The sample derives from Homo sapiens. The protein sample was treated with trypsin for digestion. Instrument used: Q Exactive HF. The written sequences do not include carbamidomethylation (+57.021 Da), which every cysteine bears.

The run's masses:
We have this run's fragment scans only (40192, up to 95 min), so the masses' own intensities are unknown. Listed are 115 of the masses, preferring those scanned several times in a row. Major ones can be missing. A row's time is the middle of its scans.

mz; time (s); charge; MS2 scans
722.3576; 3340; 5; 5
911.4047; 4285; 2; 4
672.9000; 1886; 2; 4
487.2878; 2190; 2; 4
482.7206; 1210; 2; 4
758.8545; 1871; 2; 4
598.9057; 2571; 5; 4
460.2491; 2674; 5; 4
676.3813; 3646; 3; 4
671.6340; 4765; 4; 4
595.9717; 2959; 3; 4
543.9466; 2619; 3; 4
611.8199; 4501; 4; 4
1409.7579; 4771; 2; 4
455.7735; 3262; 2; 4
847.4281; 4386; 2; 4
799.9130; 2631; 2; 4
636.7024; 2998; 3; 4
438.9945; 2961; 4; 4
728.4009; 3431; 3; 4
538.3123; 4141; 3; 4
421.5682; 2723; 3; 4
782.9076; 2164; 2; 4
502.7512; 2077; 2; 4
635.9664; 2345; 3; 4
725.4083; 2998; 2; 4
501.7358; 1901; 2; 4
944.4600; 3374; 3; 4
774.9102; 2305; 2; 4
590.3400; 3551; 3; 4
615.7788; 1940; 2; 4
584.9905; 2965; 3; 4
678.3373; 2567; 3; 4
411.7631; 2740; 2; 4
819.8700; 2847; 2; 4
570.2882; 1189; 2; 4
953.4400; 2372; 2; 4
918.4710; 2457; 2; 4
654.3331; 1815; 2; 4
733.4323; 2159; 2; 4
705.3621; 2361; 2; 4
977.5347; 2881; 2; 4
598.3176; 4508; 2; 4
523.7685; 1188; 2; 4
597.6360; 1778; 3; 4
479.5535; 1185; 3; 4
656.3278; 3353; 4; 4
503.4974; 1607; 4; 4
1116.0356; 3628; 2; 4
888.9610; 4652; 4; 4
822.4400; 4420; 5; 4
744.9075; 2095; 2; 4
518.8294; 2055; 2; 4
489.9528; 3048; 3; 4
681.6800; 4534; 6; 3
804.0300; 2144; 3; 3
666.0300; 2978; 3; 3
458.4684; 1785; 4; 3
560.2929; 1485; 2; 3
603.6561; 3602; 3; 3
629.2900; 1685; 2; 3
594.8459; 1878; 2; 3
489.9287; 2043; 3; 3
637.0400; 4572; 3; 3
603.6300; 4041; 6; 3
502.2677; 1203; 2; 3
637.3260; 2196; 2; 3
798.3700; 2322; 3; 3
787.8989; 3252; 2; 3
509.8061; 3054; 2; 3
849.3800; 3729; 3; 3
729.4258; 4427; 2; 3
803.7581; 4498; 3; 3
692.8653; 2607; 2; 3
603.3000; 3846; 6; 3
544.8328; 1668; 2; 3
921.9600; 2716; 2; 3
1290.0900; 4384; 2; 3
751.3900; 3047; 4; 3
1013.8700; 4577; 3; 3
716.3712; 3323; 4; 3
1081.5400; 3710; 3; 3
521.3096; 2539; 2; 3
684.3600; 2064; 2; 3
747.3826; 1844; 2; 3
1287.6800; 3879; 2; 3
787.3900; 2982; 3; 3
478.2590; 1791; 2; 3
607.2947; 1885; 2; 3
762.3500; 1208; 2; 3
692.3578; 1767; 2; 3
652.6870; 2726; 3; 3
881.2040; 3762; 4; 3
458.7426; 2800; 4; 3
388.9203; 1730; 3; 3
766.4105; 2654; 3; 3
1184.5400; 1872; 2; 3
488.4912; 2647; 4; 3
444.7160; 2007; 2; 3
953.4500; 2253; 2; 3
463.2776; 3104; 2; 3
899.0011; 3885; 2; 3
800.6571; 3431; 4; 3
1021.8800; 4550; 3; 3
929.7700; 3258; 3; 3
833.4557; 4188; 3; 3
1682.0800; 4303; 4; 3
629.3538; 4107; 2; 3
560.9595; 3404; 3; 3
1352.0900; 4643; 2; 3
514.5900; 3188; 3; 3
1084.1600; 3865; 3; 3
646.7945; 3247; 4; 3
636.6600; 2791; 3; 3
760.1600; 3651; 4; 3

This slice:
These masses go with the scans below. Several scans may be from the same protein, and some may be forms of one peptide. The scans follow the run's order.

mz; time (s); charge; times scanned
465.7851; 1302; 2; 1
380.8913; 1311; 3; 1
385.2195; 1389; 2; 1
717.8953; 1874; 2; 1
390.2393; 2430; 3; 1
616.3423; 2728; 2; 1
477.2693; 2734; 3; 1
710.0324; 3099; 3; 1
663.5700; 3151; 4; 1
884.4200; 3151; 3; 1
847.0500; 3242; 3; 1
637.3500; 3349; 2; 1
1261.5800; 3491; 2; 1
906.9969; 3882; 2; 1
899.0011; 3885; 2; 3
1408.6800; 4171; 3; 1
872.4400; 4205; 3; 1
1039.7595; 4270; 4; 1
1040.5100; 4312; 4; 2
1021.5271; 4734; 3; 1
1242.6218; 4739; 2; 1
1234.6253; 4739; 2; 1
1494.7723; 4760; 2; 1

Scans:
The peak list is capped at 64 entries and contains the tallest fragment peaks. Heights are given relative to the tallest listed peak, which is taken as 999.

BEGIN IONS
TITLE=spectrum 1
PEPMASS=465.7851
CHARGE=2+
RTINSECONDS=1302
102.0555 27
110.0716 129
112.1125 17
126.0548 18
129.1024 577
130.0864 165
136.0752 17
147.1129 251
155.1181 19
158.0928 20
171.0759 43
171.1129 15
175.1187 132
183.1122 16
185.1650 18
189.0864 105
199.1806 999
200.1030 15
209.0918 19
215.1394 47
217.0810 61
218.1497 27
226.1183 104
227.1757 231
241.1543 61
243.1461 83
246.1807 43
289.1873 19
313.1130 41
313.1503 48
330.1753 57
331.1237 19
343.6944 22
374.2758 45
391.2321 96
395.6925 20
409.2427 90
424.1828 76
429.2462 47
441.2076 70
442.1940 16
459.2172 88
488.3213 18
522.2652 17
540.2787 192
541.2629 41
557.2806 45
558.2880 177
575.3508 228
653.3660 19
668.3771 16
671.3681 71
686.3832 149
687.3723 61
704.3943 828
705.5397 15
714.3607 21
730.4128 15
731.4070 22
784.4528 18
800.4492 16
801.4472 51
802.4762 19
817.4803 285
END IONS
Sequence: IIESNKVK
Reliability: secure
From: Alpha-methylacyl-CoA racemase (AMACR, Q9UHK6)
Explained peaks:
y1 147.1129
y2 246.1807
y3 374.2758
y4 488.3213
y5 575.3508
y6 704.3943
y7 817.4803
y7^2 409.2427
b2 227.1757
b7 784.4528
y1-H2O 129.1024
y1-NH3 130.0864
y6-H2O 686.3832
y6-NH3 687.3723
y6-H2O^2 343.6944
y7-NH3 800.4492
a2 199.1806
internal ES-CO 189.0864
internal ES 217.0810
internal NK 243.1461
internal ESN-H2O 313.1130
internal SNK 330.1753
internal ESN 331.1237
internal SNKV 429.2462
internal ESNK 459.2172
imm E 102.0555

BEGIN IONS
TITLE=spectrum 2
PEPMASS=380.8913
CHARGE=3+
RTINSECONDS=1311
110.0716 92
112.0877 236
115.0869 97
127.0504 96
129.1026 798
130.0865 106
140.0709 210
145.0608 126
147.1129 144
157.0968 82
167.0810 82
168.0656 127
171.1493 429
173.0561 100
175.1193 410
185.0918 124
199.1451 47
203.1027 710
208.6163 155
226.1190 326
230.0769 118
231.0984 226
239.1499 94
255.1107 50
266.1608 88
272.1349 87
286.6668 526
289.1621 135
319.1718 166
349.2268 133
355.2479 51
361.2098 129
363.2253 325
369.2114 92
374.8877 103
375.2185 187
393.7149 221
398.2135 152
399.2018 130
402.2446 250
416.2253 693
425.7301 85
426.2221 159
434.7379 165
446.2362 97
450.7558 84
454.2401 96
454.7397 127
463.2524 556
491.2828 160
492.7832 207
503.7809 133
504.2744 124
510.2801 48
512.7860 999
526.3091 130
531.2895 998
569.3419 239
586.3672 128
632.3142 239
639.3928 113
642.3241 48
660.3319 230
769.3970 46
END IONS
Sequence: VVRVDRPGSR
Reliability: secure
From: Alpha-methylacyl-CoA racemase (AMACR, Q9UHK6)
Explained peaks:
y1 175.1193
y3 319.1718
y4 416.2253
y4^2 208.6163
y5^2 286.6668
y7^2 393.7149
b2 199.1451
b3 355.2479
b5 569.3419
b6^2 363.2253
y4-H2O 398.2135
y4-NH3 399.2018
y7-NH3 769.3970
y8-NH3^2 463.2524
y9-NH3^2 512.7860
a2 171.1493
precursor-H2O^3 374.8877
precursor-NH3^3 375.2185
imm R-NH3 112.0877

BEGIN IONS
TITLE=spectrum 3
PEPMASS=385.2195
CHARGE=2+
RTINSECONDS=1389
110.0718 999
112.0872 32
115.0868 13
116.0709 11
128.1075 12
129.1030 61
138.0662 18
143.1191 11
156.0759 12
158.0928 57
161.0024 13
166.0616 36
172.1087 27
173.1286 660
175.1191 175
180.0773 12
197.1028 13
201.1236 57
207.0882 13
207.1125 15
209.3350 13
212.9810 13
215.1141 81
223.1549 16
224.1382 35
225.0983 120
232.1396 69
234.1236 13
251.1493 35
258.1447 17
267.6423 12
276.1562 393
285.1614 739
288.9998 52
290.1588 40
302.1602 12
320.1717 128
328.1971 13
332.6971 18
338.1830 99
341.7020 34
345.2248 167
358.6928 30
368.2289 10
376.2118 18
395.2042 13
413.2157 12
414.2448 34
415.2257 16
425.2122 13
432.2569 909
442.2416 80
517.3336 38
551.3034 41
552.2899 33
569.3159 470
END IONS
Sequence: SLHSLGR
Reliability: secure
From: Methylthioribose-1-phosphate isomerase (MRI1, Q9BV20)
Explained peaks:
y1 175.1191
y2 232.1396
y3 345.2248
y4 432.2569
y5 569.3159
y5^2 285.1614
y6^2 341.7020
b2 201.1236
b3 338.1830
b4 425.2122
y1-NH3 158.0928
y2-NH3 215.1141
y3-NH3 328.1971
y4-H2O 414.2448
y4-NH3 415.2257
y5-H2O 551.3034
y5-NH3 552.2899
y5-H2O^2 276.1562
y6-H2O^2 332.6971
b3-H2O 320.1717
a2 173.1286
precursor-H2O^2 376.2118
internal HS-CO 197.1028
internal HS-H2O 207.0882
internal LH-CO 223.1549
internal HS 225.0983
internal LH 251.1493
internal SLG 258.1447
internal HSLG 395.2042
imm H 110.0718
imm R-NH3 112.0872

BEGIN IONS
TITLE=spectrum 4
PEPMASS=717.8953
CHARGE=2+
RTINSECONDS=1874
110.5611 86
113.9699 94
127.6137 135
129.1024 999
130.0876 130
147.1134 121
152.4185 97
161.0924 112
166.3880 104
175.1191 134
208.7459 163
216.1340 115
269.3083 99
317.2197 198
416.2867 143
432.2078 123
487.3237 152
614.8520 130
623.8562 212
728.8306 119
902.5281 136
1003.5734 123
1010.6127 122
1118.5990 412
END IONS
Sequence: TSKDTSASAVAVGLK
Reliability: secure
From: Trifunctional enzyme subunit alpha, mitochondrial (HADHA, P40939)
Explained peaks:
y1 147.1134
y3 317.2197
y4 416.2867
y5 487.3237
y10 902.5281
y11 1003.5734
y12 1118.5990
y13^2 623.8562
b4 432.2078
y1-H2O 129.1024
y1-NH3 130.0876
y13-H2O^2 614.8520
a2 161.0924
internal SK 216.1340

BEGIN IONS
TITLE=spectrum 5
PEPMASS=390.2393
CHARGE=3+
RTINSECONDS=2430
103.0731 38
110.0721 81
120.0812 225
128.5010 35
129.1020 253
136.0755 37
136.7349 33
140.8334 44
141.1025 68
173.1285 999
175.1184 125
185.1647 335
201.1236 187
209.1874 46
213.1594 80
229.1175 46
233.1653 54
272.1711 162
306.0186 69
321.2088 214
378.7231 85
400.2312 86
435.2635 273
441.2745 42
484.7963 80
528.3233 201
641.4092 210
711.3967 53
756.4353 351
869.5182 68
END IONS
Sequence: SLVLDLKQPR
Reliability: secure
From: Alpha-methylacyl-CoA racemase (AMACR, Q9UHK6)
Explained peaks:
y1 175.1184
y2 272.1711
y3 400.2312
y4 528.3233
y5 641.4092
y5^2 321.2088
y6 756.4353
y6^2 378.7231
y7 869.5182
y7^2 435.2635
y8^2 484.7963
b2 201.1236
a2 173.1285
internal LV-CO 185.1647
internal LV 213.1594
internal LD 229.1175

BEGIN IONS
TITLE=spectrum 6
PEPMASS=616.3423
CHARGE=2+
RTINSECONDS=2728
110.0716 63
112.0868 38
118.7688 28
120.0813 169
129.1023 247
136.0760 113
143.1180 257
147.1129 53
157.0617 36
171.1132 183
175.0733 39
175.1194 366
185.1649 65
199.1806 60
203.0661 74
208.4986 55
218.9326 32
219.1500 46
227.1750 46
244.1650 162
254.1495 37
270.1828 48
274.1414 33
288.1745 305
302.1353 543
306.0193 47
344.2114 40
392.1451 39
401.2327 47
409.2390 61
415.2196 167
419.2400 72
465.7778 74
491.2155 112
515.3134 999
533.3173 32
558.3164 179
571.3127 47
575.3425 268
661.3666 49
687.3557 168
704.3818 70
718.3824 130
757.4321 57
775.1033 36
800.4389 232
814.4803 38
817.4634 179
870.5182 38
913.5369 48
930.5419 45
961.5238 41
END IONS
Sequence: SDVLLEPFRR
Reliability: secure
From: Alpha-methylacyl-CoA racemase (AMACR, Q9UHK6)
Explained peaks:
y1 175.1194
y4 575.3425
y5 704.3818
y6 817.4634
y6^2 409.2390
y7 930.5419
y7^2 465.7778
y8^2 515.3134
b2 203.0661
b3 302.1353
b4 415.2196
y4-NH3 558.3164
y5-NH3 687.3557
y6-NH3 800.4389
y7-NH3 913.5369
a2 175.0733
a3 274.1414
internal LL-CO 199.1806
internal LL 227.1750
internal PFR 401.2327
imm R-NH3 112.0868
imm F 120.0813

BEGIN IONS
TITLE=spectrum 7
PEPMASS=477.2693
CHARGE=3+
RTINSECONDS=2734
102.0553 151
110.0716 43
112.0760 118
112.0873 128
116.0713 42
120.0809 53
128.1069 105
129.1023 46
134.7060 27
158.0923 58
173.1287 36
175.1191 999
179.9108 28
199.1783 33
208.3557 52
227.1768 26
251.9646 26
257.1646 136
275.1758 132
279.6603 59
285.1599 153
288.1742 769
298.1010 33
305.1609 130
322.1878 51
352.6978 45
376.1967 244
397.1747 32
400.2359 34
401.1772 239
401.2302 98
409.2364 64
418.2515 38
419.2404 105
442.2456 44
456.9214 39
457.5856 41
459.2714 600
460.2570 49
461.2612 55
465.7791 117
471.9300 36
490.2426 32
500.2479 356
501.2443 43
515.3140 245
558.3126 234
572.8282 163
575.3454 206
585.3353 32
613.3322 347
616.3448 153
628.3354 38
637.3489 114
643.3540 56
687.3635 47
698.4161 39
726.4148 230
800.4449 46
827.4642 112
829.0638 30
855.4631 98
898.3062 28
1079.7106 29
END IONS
Relative to scan 6, the neutral mass is about 198.12 Da heavier. Shared peaks include scan 6's y1, y4, y6^2, y7^2 and y8^2. Shifted by that mass: scan 6's b2 to 401.1772 (b3 here), b3 to 500.2479 (b4 here), b4 to 613.3322 (b5 here).
Sequence: (+42.01)-RSDVLLEPFRR
Reliability: favoured
From: Alpha-methylacyl-CoA racemase (AMACR, Q9UHK6), if the peptide is right
Explained peaks:
y1 175.1191
y4 575.3454
y4^2 288.1742
y5^2 352.6978
y6^2 409.2364
y7^2 465.7791
y8^2 515.3140
y9^2 572.8282
y10^2 616.3448
b3 401.1772
b4 500.2479
b5 613.3322
b6 726.4148
b7 855.4631
b10^2 628.3354
y1-NH3 158.0923
y3-NH3 461.2612
y4-NH3 558.3126
y4-NH3^2 279.6603
y5-NH3 687.3635
y6-NH3 800.4449
y6-H2O^2 400.2359
a5 585.3353
a6 698.4161
a7 827.4642
internal LL 227.1768
internal PFR 401.2302
imm E 102.0553
imm R-NH3 112.0873
imm F 120.0809

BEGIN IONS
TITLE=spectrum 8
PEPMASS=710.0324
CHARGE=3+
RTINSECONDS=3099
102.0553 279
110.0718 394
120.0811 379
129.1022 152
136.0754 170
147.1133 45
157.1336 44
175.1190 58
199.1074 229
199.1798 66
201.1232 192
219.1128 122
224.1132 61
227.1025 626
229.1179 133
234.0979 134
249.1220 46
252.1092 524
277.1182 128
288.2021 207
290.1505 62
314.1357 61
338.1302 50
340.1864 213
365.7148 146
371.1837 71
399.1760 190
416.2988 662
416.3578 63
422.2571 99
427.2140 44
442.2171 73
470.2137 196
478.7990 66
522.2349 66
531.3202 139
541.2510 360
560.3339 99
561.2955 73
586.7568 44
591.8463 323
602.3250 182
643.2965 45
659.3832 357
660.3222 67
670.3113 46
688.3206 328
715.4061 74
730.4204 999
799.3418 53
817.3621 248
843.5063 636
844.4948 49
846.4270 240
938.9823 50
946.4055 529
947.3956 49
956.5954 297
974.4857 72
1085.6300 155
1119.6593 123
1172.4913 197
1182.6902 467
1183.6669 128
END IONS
Sequence: GGHFAAFEEPELLAQDIRK
Reliability: secure
From: Epoxide hydrolase 1 (EPHX1, P07099)
Explained peaks:
y1 147.1133
y3 416.2988
y4 531.3202
y5 659.3832
y6 730.4204
y6^2 365.7148
y7 843.5063
y7^2 422.2571
y8 956.5954
y8^2 478.7990
y9 1085.6300
y10 1182.6902
y10^2 591.8463
b3 252.1092
b4 399.1760
b5 470.2137
b6 541.2510
b7 688.3206
b8 817.3621
b9 946.4055
b10^2 522.2349
b11 1172.4913
b11^2 586.7568
b12^2 643.2965
y1-H2O 129.1022
b3-H2O 234.0979
b7-H2O 670.3113
a3 224.1132
a4 371.1837
a5 442.2171
a7 660.3222
internal EP-CO 199.1074
internal DI-CO 201.1232
internal FA 219.1128
internal EP 227.1025
internal DI 229.1179
internal FE-CO 249.1220
internal FE 277.1182
internal FAA 290.1505
internal PEL 340.1864
imm E 102.0553
imm H 110.0718
imm F 120.0811

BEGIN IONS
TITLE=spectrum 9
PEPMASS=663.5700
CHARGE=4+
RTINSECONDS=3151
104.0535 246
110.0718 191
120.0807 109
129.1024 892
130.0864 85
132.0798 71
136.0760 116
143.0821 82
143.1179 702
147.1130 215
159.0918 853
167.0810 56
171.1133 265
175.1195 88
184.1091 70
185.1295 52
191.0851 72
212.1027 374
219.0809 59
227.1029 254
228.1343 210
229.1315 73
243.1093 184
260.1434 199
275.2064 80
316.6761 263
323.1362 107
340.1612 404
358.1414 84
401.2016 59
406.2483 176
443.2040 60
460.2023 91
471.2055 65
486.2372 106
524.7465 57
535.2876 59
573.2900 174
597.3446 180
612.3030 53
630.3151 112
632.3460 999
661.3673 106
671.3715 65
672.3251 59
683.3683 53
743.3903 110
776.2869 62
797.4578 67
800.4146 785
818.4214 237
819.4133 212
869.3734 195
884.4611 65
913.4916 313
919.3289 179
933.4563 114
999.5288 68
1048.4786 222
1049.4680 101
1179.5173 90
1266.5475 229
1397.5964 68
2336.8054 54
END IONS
Sequence: GLGLKSDELPNQMSMDDWPEMKK picked at isotope +2
Reliability: uncertain
Alternatives: GLGLKSDELPN(+0.98)QMSMDDWPEMKK picked at isotope +1 (uncertain); GLGLKSDELPNQ(+0.98)MSMDDWPEMKK picked at isotope +1 (outside chance)
Deamidation and a 13C precursor both add about 1 Da.
From: Alpha-methylacyl-CoA racemase (AMACR, Q9UHK6)
Explained peaks (top candidate):
y1 147.1130
y2 275.2064
y3 406.2483
y4 535.2876
y5 632.3460
y5^2 316.6761
y6 818.4214
y7 933.4563
y8 1048.4786
y8^2 524.7465
y9 1179.5173
y10 1266.5475
y11 1397.5964
b2 171.1133
b3 228.1343
b7 671.3715
b8 800.4146
b9 913.4916
y1-H2O 129.1024
y1-NH3 130.0864
y6-NH3^2 401.2016
b19-NH3^2 1049.4680
a2 143.1179
internal PN-CO 184.1091
internal MS-CO 191.0851
internal PN 212.1027
internal MS 219.0809
internal PE 227.1029
internal NQ 243.1093
internal MK 260.1434
internal PNQ 340.1612
internal PEM 358.1414
internal KSDE 460.2023
internal PNQM 471.2055
internal PEMK 486.2372
imm M 104.0535
imm W 159.0918

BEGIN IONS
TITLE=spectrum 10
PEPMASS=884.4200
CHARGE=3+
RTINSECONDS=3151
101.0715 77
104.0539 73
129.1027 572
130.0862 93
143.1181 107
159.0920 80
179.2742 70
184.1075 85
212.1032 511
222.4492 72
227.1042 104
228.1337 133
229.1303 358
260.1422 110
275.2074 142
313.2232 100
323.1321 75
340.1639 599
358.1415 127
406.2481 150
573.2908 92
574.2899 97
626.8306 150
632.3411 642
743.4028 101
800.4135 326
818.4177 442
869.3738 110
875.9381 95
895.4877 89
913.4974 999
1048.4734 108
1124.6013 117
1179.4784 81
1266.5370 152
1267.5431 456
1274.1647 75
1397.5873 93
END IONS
Sequence: GLGLKSDELPNQMSMDDWPEMKK picked at isotope +2
Reliability: secure
From: Alpha-methylacyl-CoA racemase (AMACR, Q9UHK6)
Explained peaks:
y2 275.2074
y3 406.2481
y5 632.3411
y6 818.4177
y8 1048.4734
y10 1266.5370
y11 1397.5873
b3 228.1337
b8 800.4135
b9 913.4974
b11 1124.6013
b12^2 626.8306
y1-H2O 129.1027
y1-NH3 130.0862
b9-H2O 895.4877
a2 143.1181
internal PN-CO 184.1075
internal PN 212.1032
internal PE 227.1042
internal MK 260.1422
internal PNQ 340.1639
internal PEM 358.1415
imm Q 101.0715
imm M 104.0539
imm W 159.0920
y10 iso1 1267.5431

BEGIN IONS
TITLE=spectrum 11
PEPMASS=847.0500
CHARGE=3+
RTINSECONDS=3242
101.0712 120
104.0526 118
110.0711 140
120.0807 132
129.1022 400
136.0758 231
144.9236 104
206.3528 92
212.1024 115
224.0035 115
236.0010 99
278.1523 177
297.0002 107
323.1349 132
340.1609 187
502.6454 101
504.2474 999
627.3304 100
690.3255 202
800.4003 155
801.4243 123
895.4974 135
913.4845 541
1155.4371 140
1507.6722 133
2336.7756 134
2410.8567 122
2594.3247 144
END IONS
Sequence: GLGLKSDELPNQM(+15.99)SMDDWPEMK picked at isotope +2
Reliability: outside chance
Alternatives: GLGLKSDELPNQMSM(+15.99)DDWPEMK picked at isotope +2 (outside chance); GLGLKSDELPN(+0.98)QM(+15.99)SMDDWPEMK picked at isotope +1 (outside chance)
From: Alpha-methylacyl-CoA racemase (AMACR, Q9UHK6), if the peptide is right
Explained peaks (top candidate):
y2 278.1523
y4 504.2474
y5 690.3255
y1-H2O 129.1022
internal PN 212.1024
internal PNQ 340.1609
imm Q 101.0712
imm M 104.0526

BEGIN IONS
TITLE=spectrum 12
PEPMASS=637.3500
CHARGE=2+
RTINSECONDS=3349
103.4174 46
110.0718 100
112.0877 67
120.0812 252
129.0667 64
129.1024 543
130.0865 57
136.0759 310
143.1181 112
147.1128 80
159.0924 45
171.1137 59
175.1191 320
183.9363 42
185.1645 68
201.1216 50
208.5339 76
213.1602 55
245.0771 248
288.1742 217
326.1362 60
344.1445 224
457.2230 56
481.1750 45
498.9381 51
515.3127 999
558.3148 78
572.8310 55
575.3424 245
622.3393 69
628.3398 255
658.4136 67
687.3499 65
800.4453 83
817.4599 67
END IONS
Relative to scan 6, this peptide measures about 42.02 Da heavier. Recurring here: scan 6's y1, y4, y6 and y8^2. Shifted by that mass: that scan's b2 to 245.0771, b3 to 344.1445, b4 to 457.2230.
Sequence: (+42.01)-SDVLLEPFRR
Reliability: favoured
From: Alpha-methylacyl-CoA racemase (AMACR, Q9UHK6), if the peptide is right
Explained peaks:
y1 175.1191
y4 575.3424
y6 817.4599
y8^2 515.3127
y9^2 572.8310
b2 245.0771
b3 344.1445
b4 457.2230
y4-NH3 558.3148
y5-NH3 687.3499
y6-NH3 800.4453
b3-H2O 326.1362
precursor-H2O^2 628.3398
internal VL-CO 185.1645
internal VL 213.1602
imm R-NH3 112.0877
imm F 120.0812

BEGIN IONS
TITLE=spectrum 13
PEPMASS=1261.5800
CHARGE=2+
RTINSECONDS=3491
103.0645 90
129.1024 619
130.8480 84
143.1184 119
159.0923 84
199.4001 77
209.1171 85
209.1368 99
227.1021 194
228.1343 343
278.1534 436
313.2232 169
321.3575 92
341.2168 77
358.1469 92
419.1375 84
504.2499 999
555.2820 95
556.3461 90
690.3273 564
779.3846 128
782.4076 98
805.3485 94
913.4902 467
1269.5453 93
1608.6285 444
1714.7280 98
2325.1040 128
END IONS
Sequence: GLGLKSDELPNQMSMDDWPEMK picked at isotope +1
Reliability: probable
From: Alpha-methylacyl-CoA racemase (AMACR, Q9UHK6)
Explained peaks:
y2 278.1534
y4 504.2499
y5 690.3273
y6 805.3485
y13 1608.6285
b3 228.1343
b4 341.2168
b6 556.3461
b9 913.4902
y1-H2O 129.1024
b8-H2O 782.4076
a2 143.1184
a4 313.2232
internal PE 227.1021
imm W 159.0923

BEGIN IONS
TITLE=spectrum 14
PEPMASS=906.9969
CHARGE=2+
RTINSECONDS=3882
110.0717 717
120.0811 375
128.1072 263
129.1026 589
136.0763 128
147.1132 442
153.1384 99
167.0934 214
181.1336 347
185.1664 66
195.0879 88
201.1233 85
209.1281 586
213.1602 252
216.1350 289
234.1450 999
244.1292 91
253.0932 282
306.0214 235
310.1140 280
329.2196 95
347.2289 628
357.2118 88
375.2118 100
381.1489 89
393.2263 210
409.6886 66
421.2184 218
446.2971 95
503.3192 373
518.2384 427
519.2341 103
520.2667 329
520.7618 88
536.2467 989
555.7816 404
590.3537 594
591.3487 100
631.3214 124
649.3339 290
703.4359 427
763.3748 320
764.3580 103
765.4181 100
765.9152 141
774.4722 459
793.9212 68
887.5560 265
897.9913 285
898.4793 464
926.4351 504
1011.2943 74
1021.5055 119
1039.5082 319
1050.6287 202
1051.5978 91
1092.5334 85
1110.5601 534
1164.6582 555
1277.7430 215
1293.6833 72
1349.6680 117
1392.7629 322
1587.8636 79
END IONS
Sequence: (+42.01)-LAGHDINYLALSGVLSK
Reliability: favoured
From: Alpha-methylacyl-CoA racemase (AMACR, Q9UHK6), if the peptide is right
Explained peaks:
y1 147.1132
y2 234.1450
y3 347.2289
y4 446.2971
y5 503.3192
y6 590.3537
y7 703.4359
y8 774.4722
y9 887.5560
y10 1050.6287
y11 1164.6582
y12 1277.7430
y13 1392.7629
y14^2 765.4181
y15^2 793.9212
b4 421.2184
b5 536.2467
b6 649.3339
b7 763.3748
b8 926.4351
b9 1039.5082
b9^2 520.2667
b10 1110.5601
b10^2 555.7816
y1-H2O 129.1026
y2-H2O 216.1350
y3-H2O 329.2196
b2-H2O 209.1281
b5-H2O 518.2384
b6-H2O 631.3214
b9-H2O 1021.5055
b10-H2O 1092.5334
b13-H2O 1349.6680
a1 128.1072
a4 393.2263
precursor-H2O^2 897.9913
precursor-NH3^2 898.4793
internal GH-CO 167.0934
internal VL-CO 185.1664
internal GH 195.0879
internal LS 201.1233
internal VL 213.1602
internal SGV 244.1292
internal HD 253.0932
internal GHD 310.1140
internal LSGV 357.2118
internal AGHD 381.1489
imm H 110.0717
imm Y 136.0763
y14^2 iso1 765.9152

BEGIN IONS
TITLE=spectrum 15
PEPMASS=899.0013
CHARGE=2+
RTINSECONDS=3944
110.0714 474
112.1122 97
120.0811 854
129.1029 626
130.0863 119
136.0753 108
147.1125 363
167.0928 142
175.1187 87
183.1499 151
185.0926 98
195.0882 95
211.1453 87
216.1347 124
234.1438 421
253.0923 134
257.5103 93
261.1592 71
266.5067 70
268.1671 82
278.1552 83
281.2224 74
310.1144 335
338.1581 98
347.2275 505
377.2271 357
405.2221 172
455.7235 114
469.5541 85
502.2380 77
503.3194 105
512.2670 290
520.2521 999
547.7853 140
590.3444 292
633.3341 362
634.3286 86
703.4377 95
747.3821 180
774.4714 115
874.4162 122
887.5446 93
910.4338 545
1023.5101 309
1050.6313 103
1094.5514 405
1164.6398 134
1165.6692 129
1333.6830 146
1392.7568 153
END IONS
Sequence: (+26.02)-LAGHDINYLALSGVLSK
Reliability: probable
From: Alpha-methylacyl-CoA racemase (AMACR, Q9UHK6)
Explained peaks:
y1 147.1125
y2 234.1438
y3 347.2275
y5 503.3194
y6 590.3444
y7 703.4377
y8 774.4714
y9 887.5446
y10 1050.6313
y11 1164.6398
y13 1392.7568
b2 211.1453
b3 268.1671
b4 405.2221
b5 520.2521
b6 633.3341
b7 747.3821
b8 910.4338
b8^2 455.7235
b9 1023.5101
b9^2 512.2670
b10 1094.5514
b10^2 547.7853
y1-H2O 129.1029
y1-NH3 130.0863
y2-H2O 216.1347
b5-H2O 502.2380
b13-H2O 1333.6830
a1 112.1122
a2 183.1499
a4 377.2271
internal GH-CO 167.0928
internal GH 195.0882
internal HD 253.0923
internal GHD 310.1144
imm H 110.0714
imm Y 136.0753

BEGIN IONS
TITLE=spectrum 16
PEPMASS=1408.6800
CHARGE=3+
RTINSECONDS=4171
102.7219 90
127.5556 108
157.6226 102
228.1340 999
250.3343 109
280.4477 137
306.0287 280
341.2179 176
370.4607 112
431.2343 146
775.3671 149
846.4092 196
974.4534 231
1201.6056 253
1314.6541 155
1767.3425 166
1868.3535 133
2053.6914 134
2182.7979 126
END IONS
Sequence: LNLFTTDEEEEQ(+0.98)AALTRPEELSYEVINIQATQDQQR picked at isotope +1
Reliability: uncertain
Alternatives: LNLFTTDEEEEQAALTRPEELSYEVINIQATQDQQR picked at isotope +2 (outside chance); LNLFTTDEEEEQAALTRPEELSYEVIN(+0.98)IQATQDQQR picked at isotope +1 (outside chance)
Deamidation and a 13C precursor both add about 1 Da.
From: Protein OSCP1 (OSCP1, Q8WVF1)
Explained peaks (top candidate):
y3 431.2343
y6 775.3671
y7 846.4092
y8 974.4534
y10 1201.6056
y11 1314.6541
y30^2 1767.3425
y32^2 1868.3535
b2 228.1340
b3 341.2179

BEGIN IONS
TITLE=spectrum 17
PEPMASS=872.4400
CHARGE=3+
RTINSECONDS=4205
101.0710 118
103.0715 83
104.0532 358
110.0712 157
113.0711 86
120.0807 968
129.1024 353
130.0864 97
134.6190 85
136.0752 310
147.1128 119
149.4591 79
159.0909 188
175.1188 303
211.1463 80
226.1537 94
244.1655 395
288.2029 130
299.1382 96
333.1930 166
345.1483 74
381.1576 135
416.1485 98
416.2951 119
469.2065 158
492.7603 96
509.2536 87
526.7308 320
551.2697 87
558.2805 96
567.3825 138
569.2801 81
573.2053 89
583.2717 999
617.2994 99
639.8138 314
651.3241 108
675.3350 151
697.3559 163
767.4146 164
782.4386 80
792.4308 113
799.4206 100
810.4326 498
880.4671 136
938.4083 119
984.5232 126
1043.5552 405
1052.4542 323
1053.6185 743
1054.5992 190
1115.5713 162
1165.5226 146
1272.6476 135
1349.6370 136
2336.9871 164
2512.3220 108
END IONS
Sequence: TGKGQVIDANMVEGTAYLSSFLWK
Reliability: probable
From: Alpha-methylacyl-CoA racemase (AMACR, Q9UHK6)
Explained peaks:
y1 147.1128
y2 333.1930
y6 767.4146
y8 1043.5552
y11 1272.6476
b8 799.4206
b10 984.5232
b10^2 492.7603
b11 1115.5713
b11^2 558.2805
y1-H2O 129.1024
y1-NH3 130.0864
imm Q 101.0710
imm M 104.0532
imm F 120.0807
imm Y 136.0752
imm W 159.0909

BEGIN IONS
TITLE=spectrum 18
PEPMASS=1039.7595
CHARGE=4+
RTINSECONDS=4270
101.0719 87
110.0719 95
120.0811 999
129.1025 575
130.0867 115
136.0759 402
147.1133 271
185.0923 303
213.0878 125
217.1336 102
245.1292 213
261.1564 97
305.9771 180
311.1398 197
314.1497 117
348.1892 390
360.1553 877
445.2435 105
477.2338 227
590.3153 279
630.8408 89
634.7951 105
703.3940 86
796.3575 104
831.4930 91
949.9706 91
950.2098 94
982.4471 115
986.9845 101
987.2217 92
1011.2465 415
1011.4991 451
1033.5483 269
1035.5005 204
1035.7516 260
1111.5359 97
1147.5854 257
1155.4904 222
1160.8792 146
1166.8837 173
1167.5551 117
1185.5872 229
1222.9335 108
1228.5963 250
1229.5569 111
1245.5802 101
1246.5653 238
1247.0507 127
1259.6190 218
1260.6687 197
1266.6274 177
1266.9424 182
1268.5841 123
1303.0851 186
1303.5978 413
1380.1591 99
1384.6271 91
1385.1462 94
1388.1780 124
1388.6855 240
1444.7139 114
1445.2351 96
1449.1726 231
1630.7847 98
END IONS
Sequence: DPFIGEHTEEILEEFGFSREEIYQLNSDKIIESNK
Reliability: secure
From: Alpha-methylacyl-CoA racemase (AMACR, Q9UHK6)
Explained peaks:
y1 147.1133
y2 261.1564
y3 348.1892
y4 477.2338
y5 590.3153
y6 703.3940
y7 831.4930
y9 1033.5483
y10 1147.5854
y11 1260.6687
y11^2 630.8408
y20^2 1185.5872
y23^2 1388.1780
y24^2 1444.7139
y31^3 1228.5963
y32^4 949.9706
b2 213.0878
b3 360.1553
b7 796.3575
b10 1155.4904
b11 1268.5841
b11^2 634.7951
b21^2 1246.5653
b22^2 1303.0851
b23^2 1384.6271
y1-H2O 129.1025
y1-NH3 130.0867
a2 185.0923
precursor-NH3^4 1035.5005
internal PF-CO 217.1336
internal PF 245.1292
imm Q 101.0719
imm H 110.0719
imm F 120.0811
imm Y 136.0759
precursor-NH3^4 iso1 1035.7516
b22^2 iso1 1303.5978
y23^2 iso1 1388.6855

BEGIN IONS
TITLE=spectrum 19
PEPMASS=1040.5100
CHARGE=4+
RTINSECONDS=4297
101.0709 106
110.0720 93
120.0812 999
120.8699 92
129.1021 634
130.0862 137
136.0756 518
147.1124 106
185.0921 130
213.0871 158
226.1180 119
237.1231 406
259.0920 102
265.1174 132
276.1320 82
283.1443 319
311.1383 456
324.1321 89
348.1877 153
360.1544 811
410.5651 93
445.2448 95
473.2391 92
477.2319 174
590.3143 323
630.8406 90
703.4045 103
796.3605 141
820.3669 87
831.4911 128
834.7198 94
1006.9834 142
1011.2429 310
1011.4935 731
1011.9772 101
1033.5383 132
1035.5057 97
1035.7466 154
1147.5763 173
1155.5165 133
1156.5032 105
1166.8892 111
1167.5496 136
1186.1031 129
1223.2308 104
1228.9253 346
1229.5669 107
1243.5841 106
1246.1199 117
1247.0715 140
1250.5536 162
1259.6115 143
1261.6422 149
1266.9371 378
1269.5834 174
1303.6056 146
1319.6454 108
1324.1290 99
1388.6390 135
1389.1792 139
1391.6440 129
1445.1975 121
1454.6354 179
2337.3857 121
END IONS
Sequence: DPFIGEHTEEILEEFGFSREEIYQ(+0.98)LNSDKIIESNK picked at isotope +2
Reliability: favoured
Alternatives: DPFIGEHTEEILEEFGFSREEIYQLN(+0.98)SDKIIESNK picked at isotope +2 (outside chance)
From: Alpha-methylacyl-CoA racemase (AMACR, Q9UHK6)
Explained peaks (top candidate):
y1 147.1124
y3 348.1877
y4 477.2319
y5 590.3143
y6 703.4045
y7 831.4911
y9 1033.5383
y10 1147.5763
y11^2 630.8406
y20^2 1186.1031
y21^2 1259.6115
y22^2 1324.1290
y24^2 1445.1975
y29^3 1166.8892
y31^3 1228.9253
y34^4 1011.2429
b2 213.0871
b3 360.1544
b4 473.2391
b7 796.3605
b10 1155.5165
b14^2 820.3669
y1-H2O 129.1021
y1-NH3 130.0862
b11-H2O 1250.5536
a2 185.0921
a4 445.2448
precursor-H2O^4 1035.5057
precursor-NH3^4 1035.7466
internal EE 259.0920
internal GEH 324.1321
imm H 110.0720
imm F 120.0812
imm Y 136.0756
y34^4 iso1 1011.4935

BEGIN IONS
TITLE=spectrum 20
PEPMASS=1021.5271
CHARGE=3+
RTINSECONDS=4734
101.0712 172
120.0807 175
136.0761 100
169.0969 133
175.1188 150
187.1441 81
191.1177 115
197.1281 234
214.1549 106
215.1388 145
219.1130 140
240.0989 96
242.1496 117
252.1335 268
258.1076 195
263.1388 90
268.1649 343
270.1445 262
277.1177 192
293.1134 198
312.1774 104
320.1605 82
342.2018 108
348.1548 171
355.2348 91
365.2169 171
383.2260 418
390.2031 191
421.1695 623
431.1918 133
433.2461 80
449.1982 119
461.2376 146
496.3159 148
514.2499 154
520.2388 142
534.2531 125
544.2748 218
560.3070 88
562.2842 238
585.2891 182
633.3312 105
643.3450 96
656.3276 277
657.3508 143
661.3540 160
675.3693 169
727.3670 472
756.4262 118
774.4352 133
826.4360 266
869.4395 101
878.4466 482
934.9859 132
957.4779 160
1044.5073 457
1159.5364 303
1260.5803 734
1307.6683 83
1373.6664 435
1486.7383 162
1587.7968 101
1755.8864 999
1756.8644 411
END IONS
Sequence: LTAFELVYEQIPATLITDSMVAAAMAHR
Reliability: secure
From: Methylthioribose-1-phosphate isomerase (MRI1, Q9BV20)
Explained peaks:
y1 175.1188
y2 312.1774
y4 514.2499
y5 585.2891
y6 656.3276
y7 727.3670
y8 826.4360
y9 957.4779
y10 1044.5073
y11 1159.5364
y12 1260.5803
y13 1373.6664
y14 1486.7383
y15 1587.7968
y17 1755.8864
y17^2 878.4466
y18^2 934.9859
b2 215.1388
b4 433.2461
b5 562.2842
b6 675.3693
b7 774.4352
y17-H2O^2 869.4395
b2-H2O 197.1281
b3-H2O 268.1649
b5-H2O 544.2748
b7-H2O 756.4262
a2 187.1441
internal PA 169.0969
internal AF-CO 191.1177
internal QI-CO 214.1549
internal AF 219.1130
internal EQ-H2O 240.0989
internal QI 242.1496
internal PAT-H2O 252.1335
internal EQ 258.1076
internal VY 263.1388
internal PAT 270.1445
internal FE 277.1177
internal YE 293.1134
internal TAF 320.1605
internal ELV 342.2018
internal AFE 348.1548
internal IPAT 383.2260
internal FEL 390.2031
internal YEQ 421.1695
internal AFEL 461.2376
internal PATLI 496.3159
internal VYEQ 520.2388
internal YEQI 534.2531
imm Q 101.0712
imm F 120.0807
imm Y 136.0761

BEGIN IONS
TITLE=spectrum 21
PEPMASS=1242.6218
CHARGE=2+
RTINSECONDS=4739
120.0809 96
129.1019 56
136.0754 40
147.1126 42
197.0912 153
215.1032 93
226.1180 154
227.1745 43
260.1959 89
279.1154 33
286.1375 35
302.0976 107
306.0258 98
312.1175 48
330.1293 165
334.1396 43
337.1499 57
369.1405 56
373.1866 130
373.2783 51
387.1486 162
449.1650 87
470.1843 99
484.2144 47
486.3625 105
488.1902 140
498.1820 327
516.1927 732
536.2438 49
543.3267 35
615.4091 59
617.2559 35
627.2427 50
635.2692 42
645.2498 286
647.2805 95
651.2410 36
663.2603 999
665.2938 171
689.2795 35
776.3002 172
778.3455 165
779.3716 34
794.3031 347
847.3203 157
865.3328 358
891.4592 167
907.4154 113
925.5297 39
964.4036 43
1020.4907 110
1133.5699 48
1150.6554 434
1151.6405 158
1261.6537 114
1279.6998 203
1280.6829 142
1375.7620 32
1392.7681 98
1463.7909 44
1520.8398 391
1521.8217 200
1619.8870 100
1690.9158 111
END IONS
Sequence: (+42.01)-TADGEFMAVGAIEPQFYELLIK
Reliability: probable
From: Alpha-methylacyl-CoA racemase (AMACR, Q9UHK6)
Explained peaks:
y1 147.1126
y2 260.1959
y3 373.2783
y4 486.3625
y5 615.4091
y7 925.5297
y9 1150.6554
y10 1279.6998
y11 1392.7681
y12 1463.7909
y13 1520.8398
y14 1619.8870
y15 1690.9158
b2 215.1032
b3 330.1293
b4 387.1486
b5 516.1927
b6 663.2603
b7 794.3031
b8 865.3328
b9 964.4036
y1-H2O 129.1019
y11-NH3 1375.7620
b2-H2O 197.0912
b3-H2O 312.1175
b4-H2O 369.1405
b5-H2O 498.1820
b6-H2O 645.2498
b7-H2O 776.3002
b8-H2O 847.3203
a6 635.2692
internal PQ 226.1180
internal LL 227.1745
internal FM 279.1154
internal DGE 302.0976
internal GEF 334.1396
internal PQF 373.1866
internal DGEF 449.1650
internal PQFYE 665.2938
imm F 120.0809
imm Y 136.0754

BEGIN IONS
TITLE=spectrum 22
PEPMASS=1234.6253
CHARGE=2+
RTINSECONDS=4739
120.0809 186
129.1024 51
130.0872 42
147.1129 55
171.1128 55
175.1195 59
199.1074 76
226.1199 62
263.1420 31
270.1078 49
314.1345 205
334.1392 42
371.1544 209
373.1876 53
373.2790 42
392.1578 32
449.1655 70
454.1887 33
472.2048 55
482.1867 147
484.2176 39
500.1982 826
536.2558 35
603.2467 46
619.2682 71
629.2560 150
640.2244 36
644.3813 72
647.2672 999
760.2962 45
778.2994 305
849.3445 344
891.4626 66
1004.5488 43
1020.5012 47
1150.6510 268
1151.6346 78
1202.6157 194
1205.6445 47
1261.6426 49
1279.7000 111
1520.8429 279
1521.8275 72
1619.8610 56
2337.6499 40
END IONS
Against scan 21, this peptide measures about 15.99 Da lighter. The peaks in common include scan 21's y1, y3, y9, y10 and y13. Moved by the same mass: scan 21's b2 to 199.1074, b3 to 314.1345, b4 to 371.1544, b5 to 500.1982, b6 to 647.2672.
Sequence: (+26.02)-TADGEFMAVGAIEPQFYELLIK
Reliability: probable
From: Alpha-methylacyl-CoA racemase (AMACR, Q9UHK6)
Explained peaks:
y1 147.1129
y3 373.2790
y9 1150.6510
y10 1279.7000
y13 1520.8429
b2 199.1074
b3 314.1345
b4 371.1544
b5 500.1982
b6 647.2672
b8 849.3445
y1-H2O 129.1024
y1-NH3 130.0872
b5-H2O 482.1867
b6-H2O 629.2560
b7-H2O 760.2962
a2 171.1128
a5 472.2048
a6 619.2682
internal PQ 226.1199
internal GEF 334.1392
internal PQF 373.1876
internal DGEF 449.1655
imm F 120.0809

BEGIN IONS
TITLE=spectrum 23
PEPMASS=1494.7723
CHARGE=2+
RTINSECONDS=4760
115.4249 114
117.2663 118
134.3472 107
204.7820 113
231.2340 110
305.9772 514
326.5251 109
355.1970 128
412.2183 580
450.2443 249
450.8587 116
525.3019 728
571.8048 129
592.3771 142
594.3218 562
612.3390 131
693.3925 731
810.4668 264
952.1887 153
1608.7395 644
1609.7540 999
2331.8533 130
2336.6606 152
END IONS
Sequence: (+42.01)-ALQGISVVELSGLAPGPFCAMVLADFGAR
Reliability: probable
From: Alpha-methylacyl-CoA racemase (AMACR, Q9UHK6)
Explained peaks:
y4 450.2443
b3 355.1970
b4 412.2183
b5 525.3019
b6 612.3390
b8 810.4668
b6-H2O 594.3218
b7-H2O 693.3925

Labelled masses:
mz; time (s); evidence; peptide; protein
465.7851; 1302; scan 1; IIESNKVK; AMACR
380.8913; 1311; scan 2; VVRVDRPGSR; AMACR
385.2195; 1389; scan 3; SLHSLGR; MRI1
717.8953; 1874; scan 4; TSKDTSASAVAVGLK; HADHA
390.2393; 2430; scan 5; SLVLDLKQPR; AMACR
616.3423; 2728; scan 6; SDVLLEPFRR; AMACR
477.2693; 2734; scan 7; (+42.01)-RSDVLLEPFRR (uncertain); AMACR, if the peptide is right
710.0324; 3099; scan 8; GGHFAAFEEPELLAQDIRK; EPHX1
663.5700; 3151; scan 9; GLGLKSDELPNQMSMDDWPEMKK picked at isotope +2 (uncertain); AMACR
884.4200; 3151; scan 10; GLGLKSDELPNQMSMDDWPEMKK picked at isotope +2; AMACR
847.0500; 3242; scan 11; GLGLKSDELPNQM(+15.99)SMDDWPEMK picked at isotope +2 (only a guess); AMACR, if the peptide is right
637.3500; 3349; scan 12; (+42.01)-SDVLLEPFRR (uncertain); AMACR, if the peptide is right
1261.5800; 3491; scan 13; GLGLKSDELPNQMSMDDWPEMK picked at isotope +1; AMACR
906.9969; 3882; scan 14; (+42.01)-LAGHDINYLALSGVLSK (uncertain); AMACR, if the peptide is right
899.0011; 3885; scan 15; (+26.02)-LAGHDINYLALSGVLSK; AMACR
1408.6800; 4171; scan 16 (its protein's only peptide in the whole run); LNLFTTDEEEEQ(+0.98)AALTRPEELSYEVINIQATQDQQR picked at isotope +1 (uncertain); OSCP1 (rests on one peptide)
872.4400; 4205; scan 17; TGKGQVIDANMVEGTAYLSSFLWK; AMACR
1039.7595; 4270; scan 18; DPFIGEHTEEILEEFGFSREEIYQLNSDKIIESNK; AMACR
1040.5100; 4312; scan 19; DPFIGEHTEEILEEFGFSREEIYQ(+0.98)LNSDKIIESNK picked at isotope +2 (uncertain); AMACR
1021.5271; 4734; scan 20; LTAFELVYEQIPATLITDSMVAAAMAHR; MRI1
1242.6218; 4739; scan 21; (+42.01)-TADGEFMAVGAIEPQFYELLIK; AMACR
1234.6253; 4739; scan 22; (+26.02)-TADGEFMAVGAIEPQFYELLIK; AMACR
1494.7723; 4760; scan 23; (+42.01)-ALQGISVVELSGLAPGPFCAMVLADFGAR; AMACR

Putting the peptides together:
- Scans 1, 2, 5, 6, 9, 10, 13, 15, 17, 18, 19, 21, 22 and 23: 11 peptides of Alpha-methylacyl-CoA racemase (AMACR, Q9UHK6). These scans cover residues 2-40, 52-61, 73-82, 119-135, 174-197, 225-269 and 343-379 of its 382 residues. Scans 7, 11, 12 and 14 may belong here too.
- Scans 3 and 20: 2 peptides of Methylthioribose-1-phosphate isomerase (MRI1, Q9BV20). These scans cover residues 187-193 and 211-238 of its 369 residues.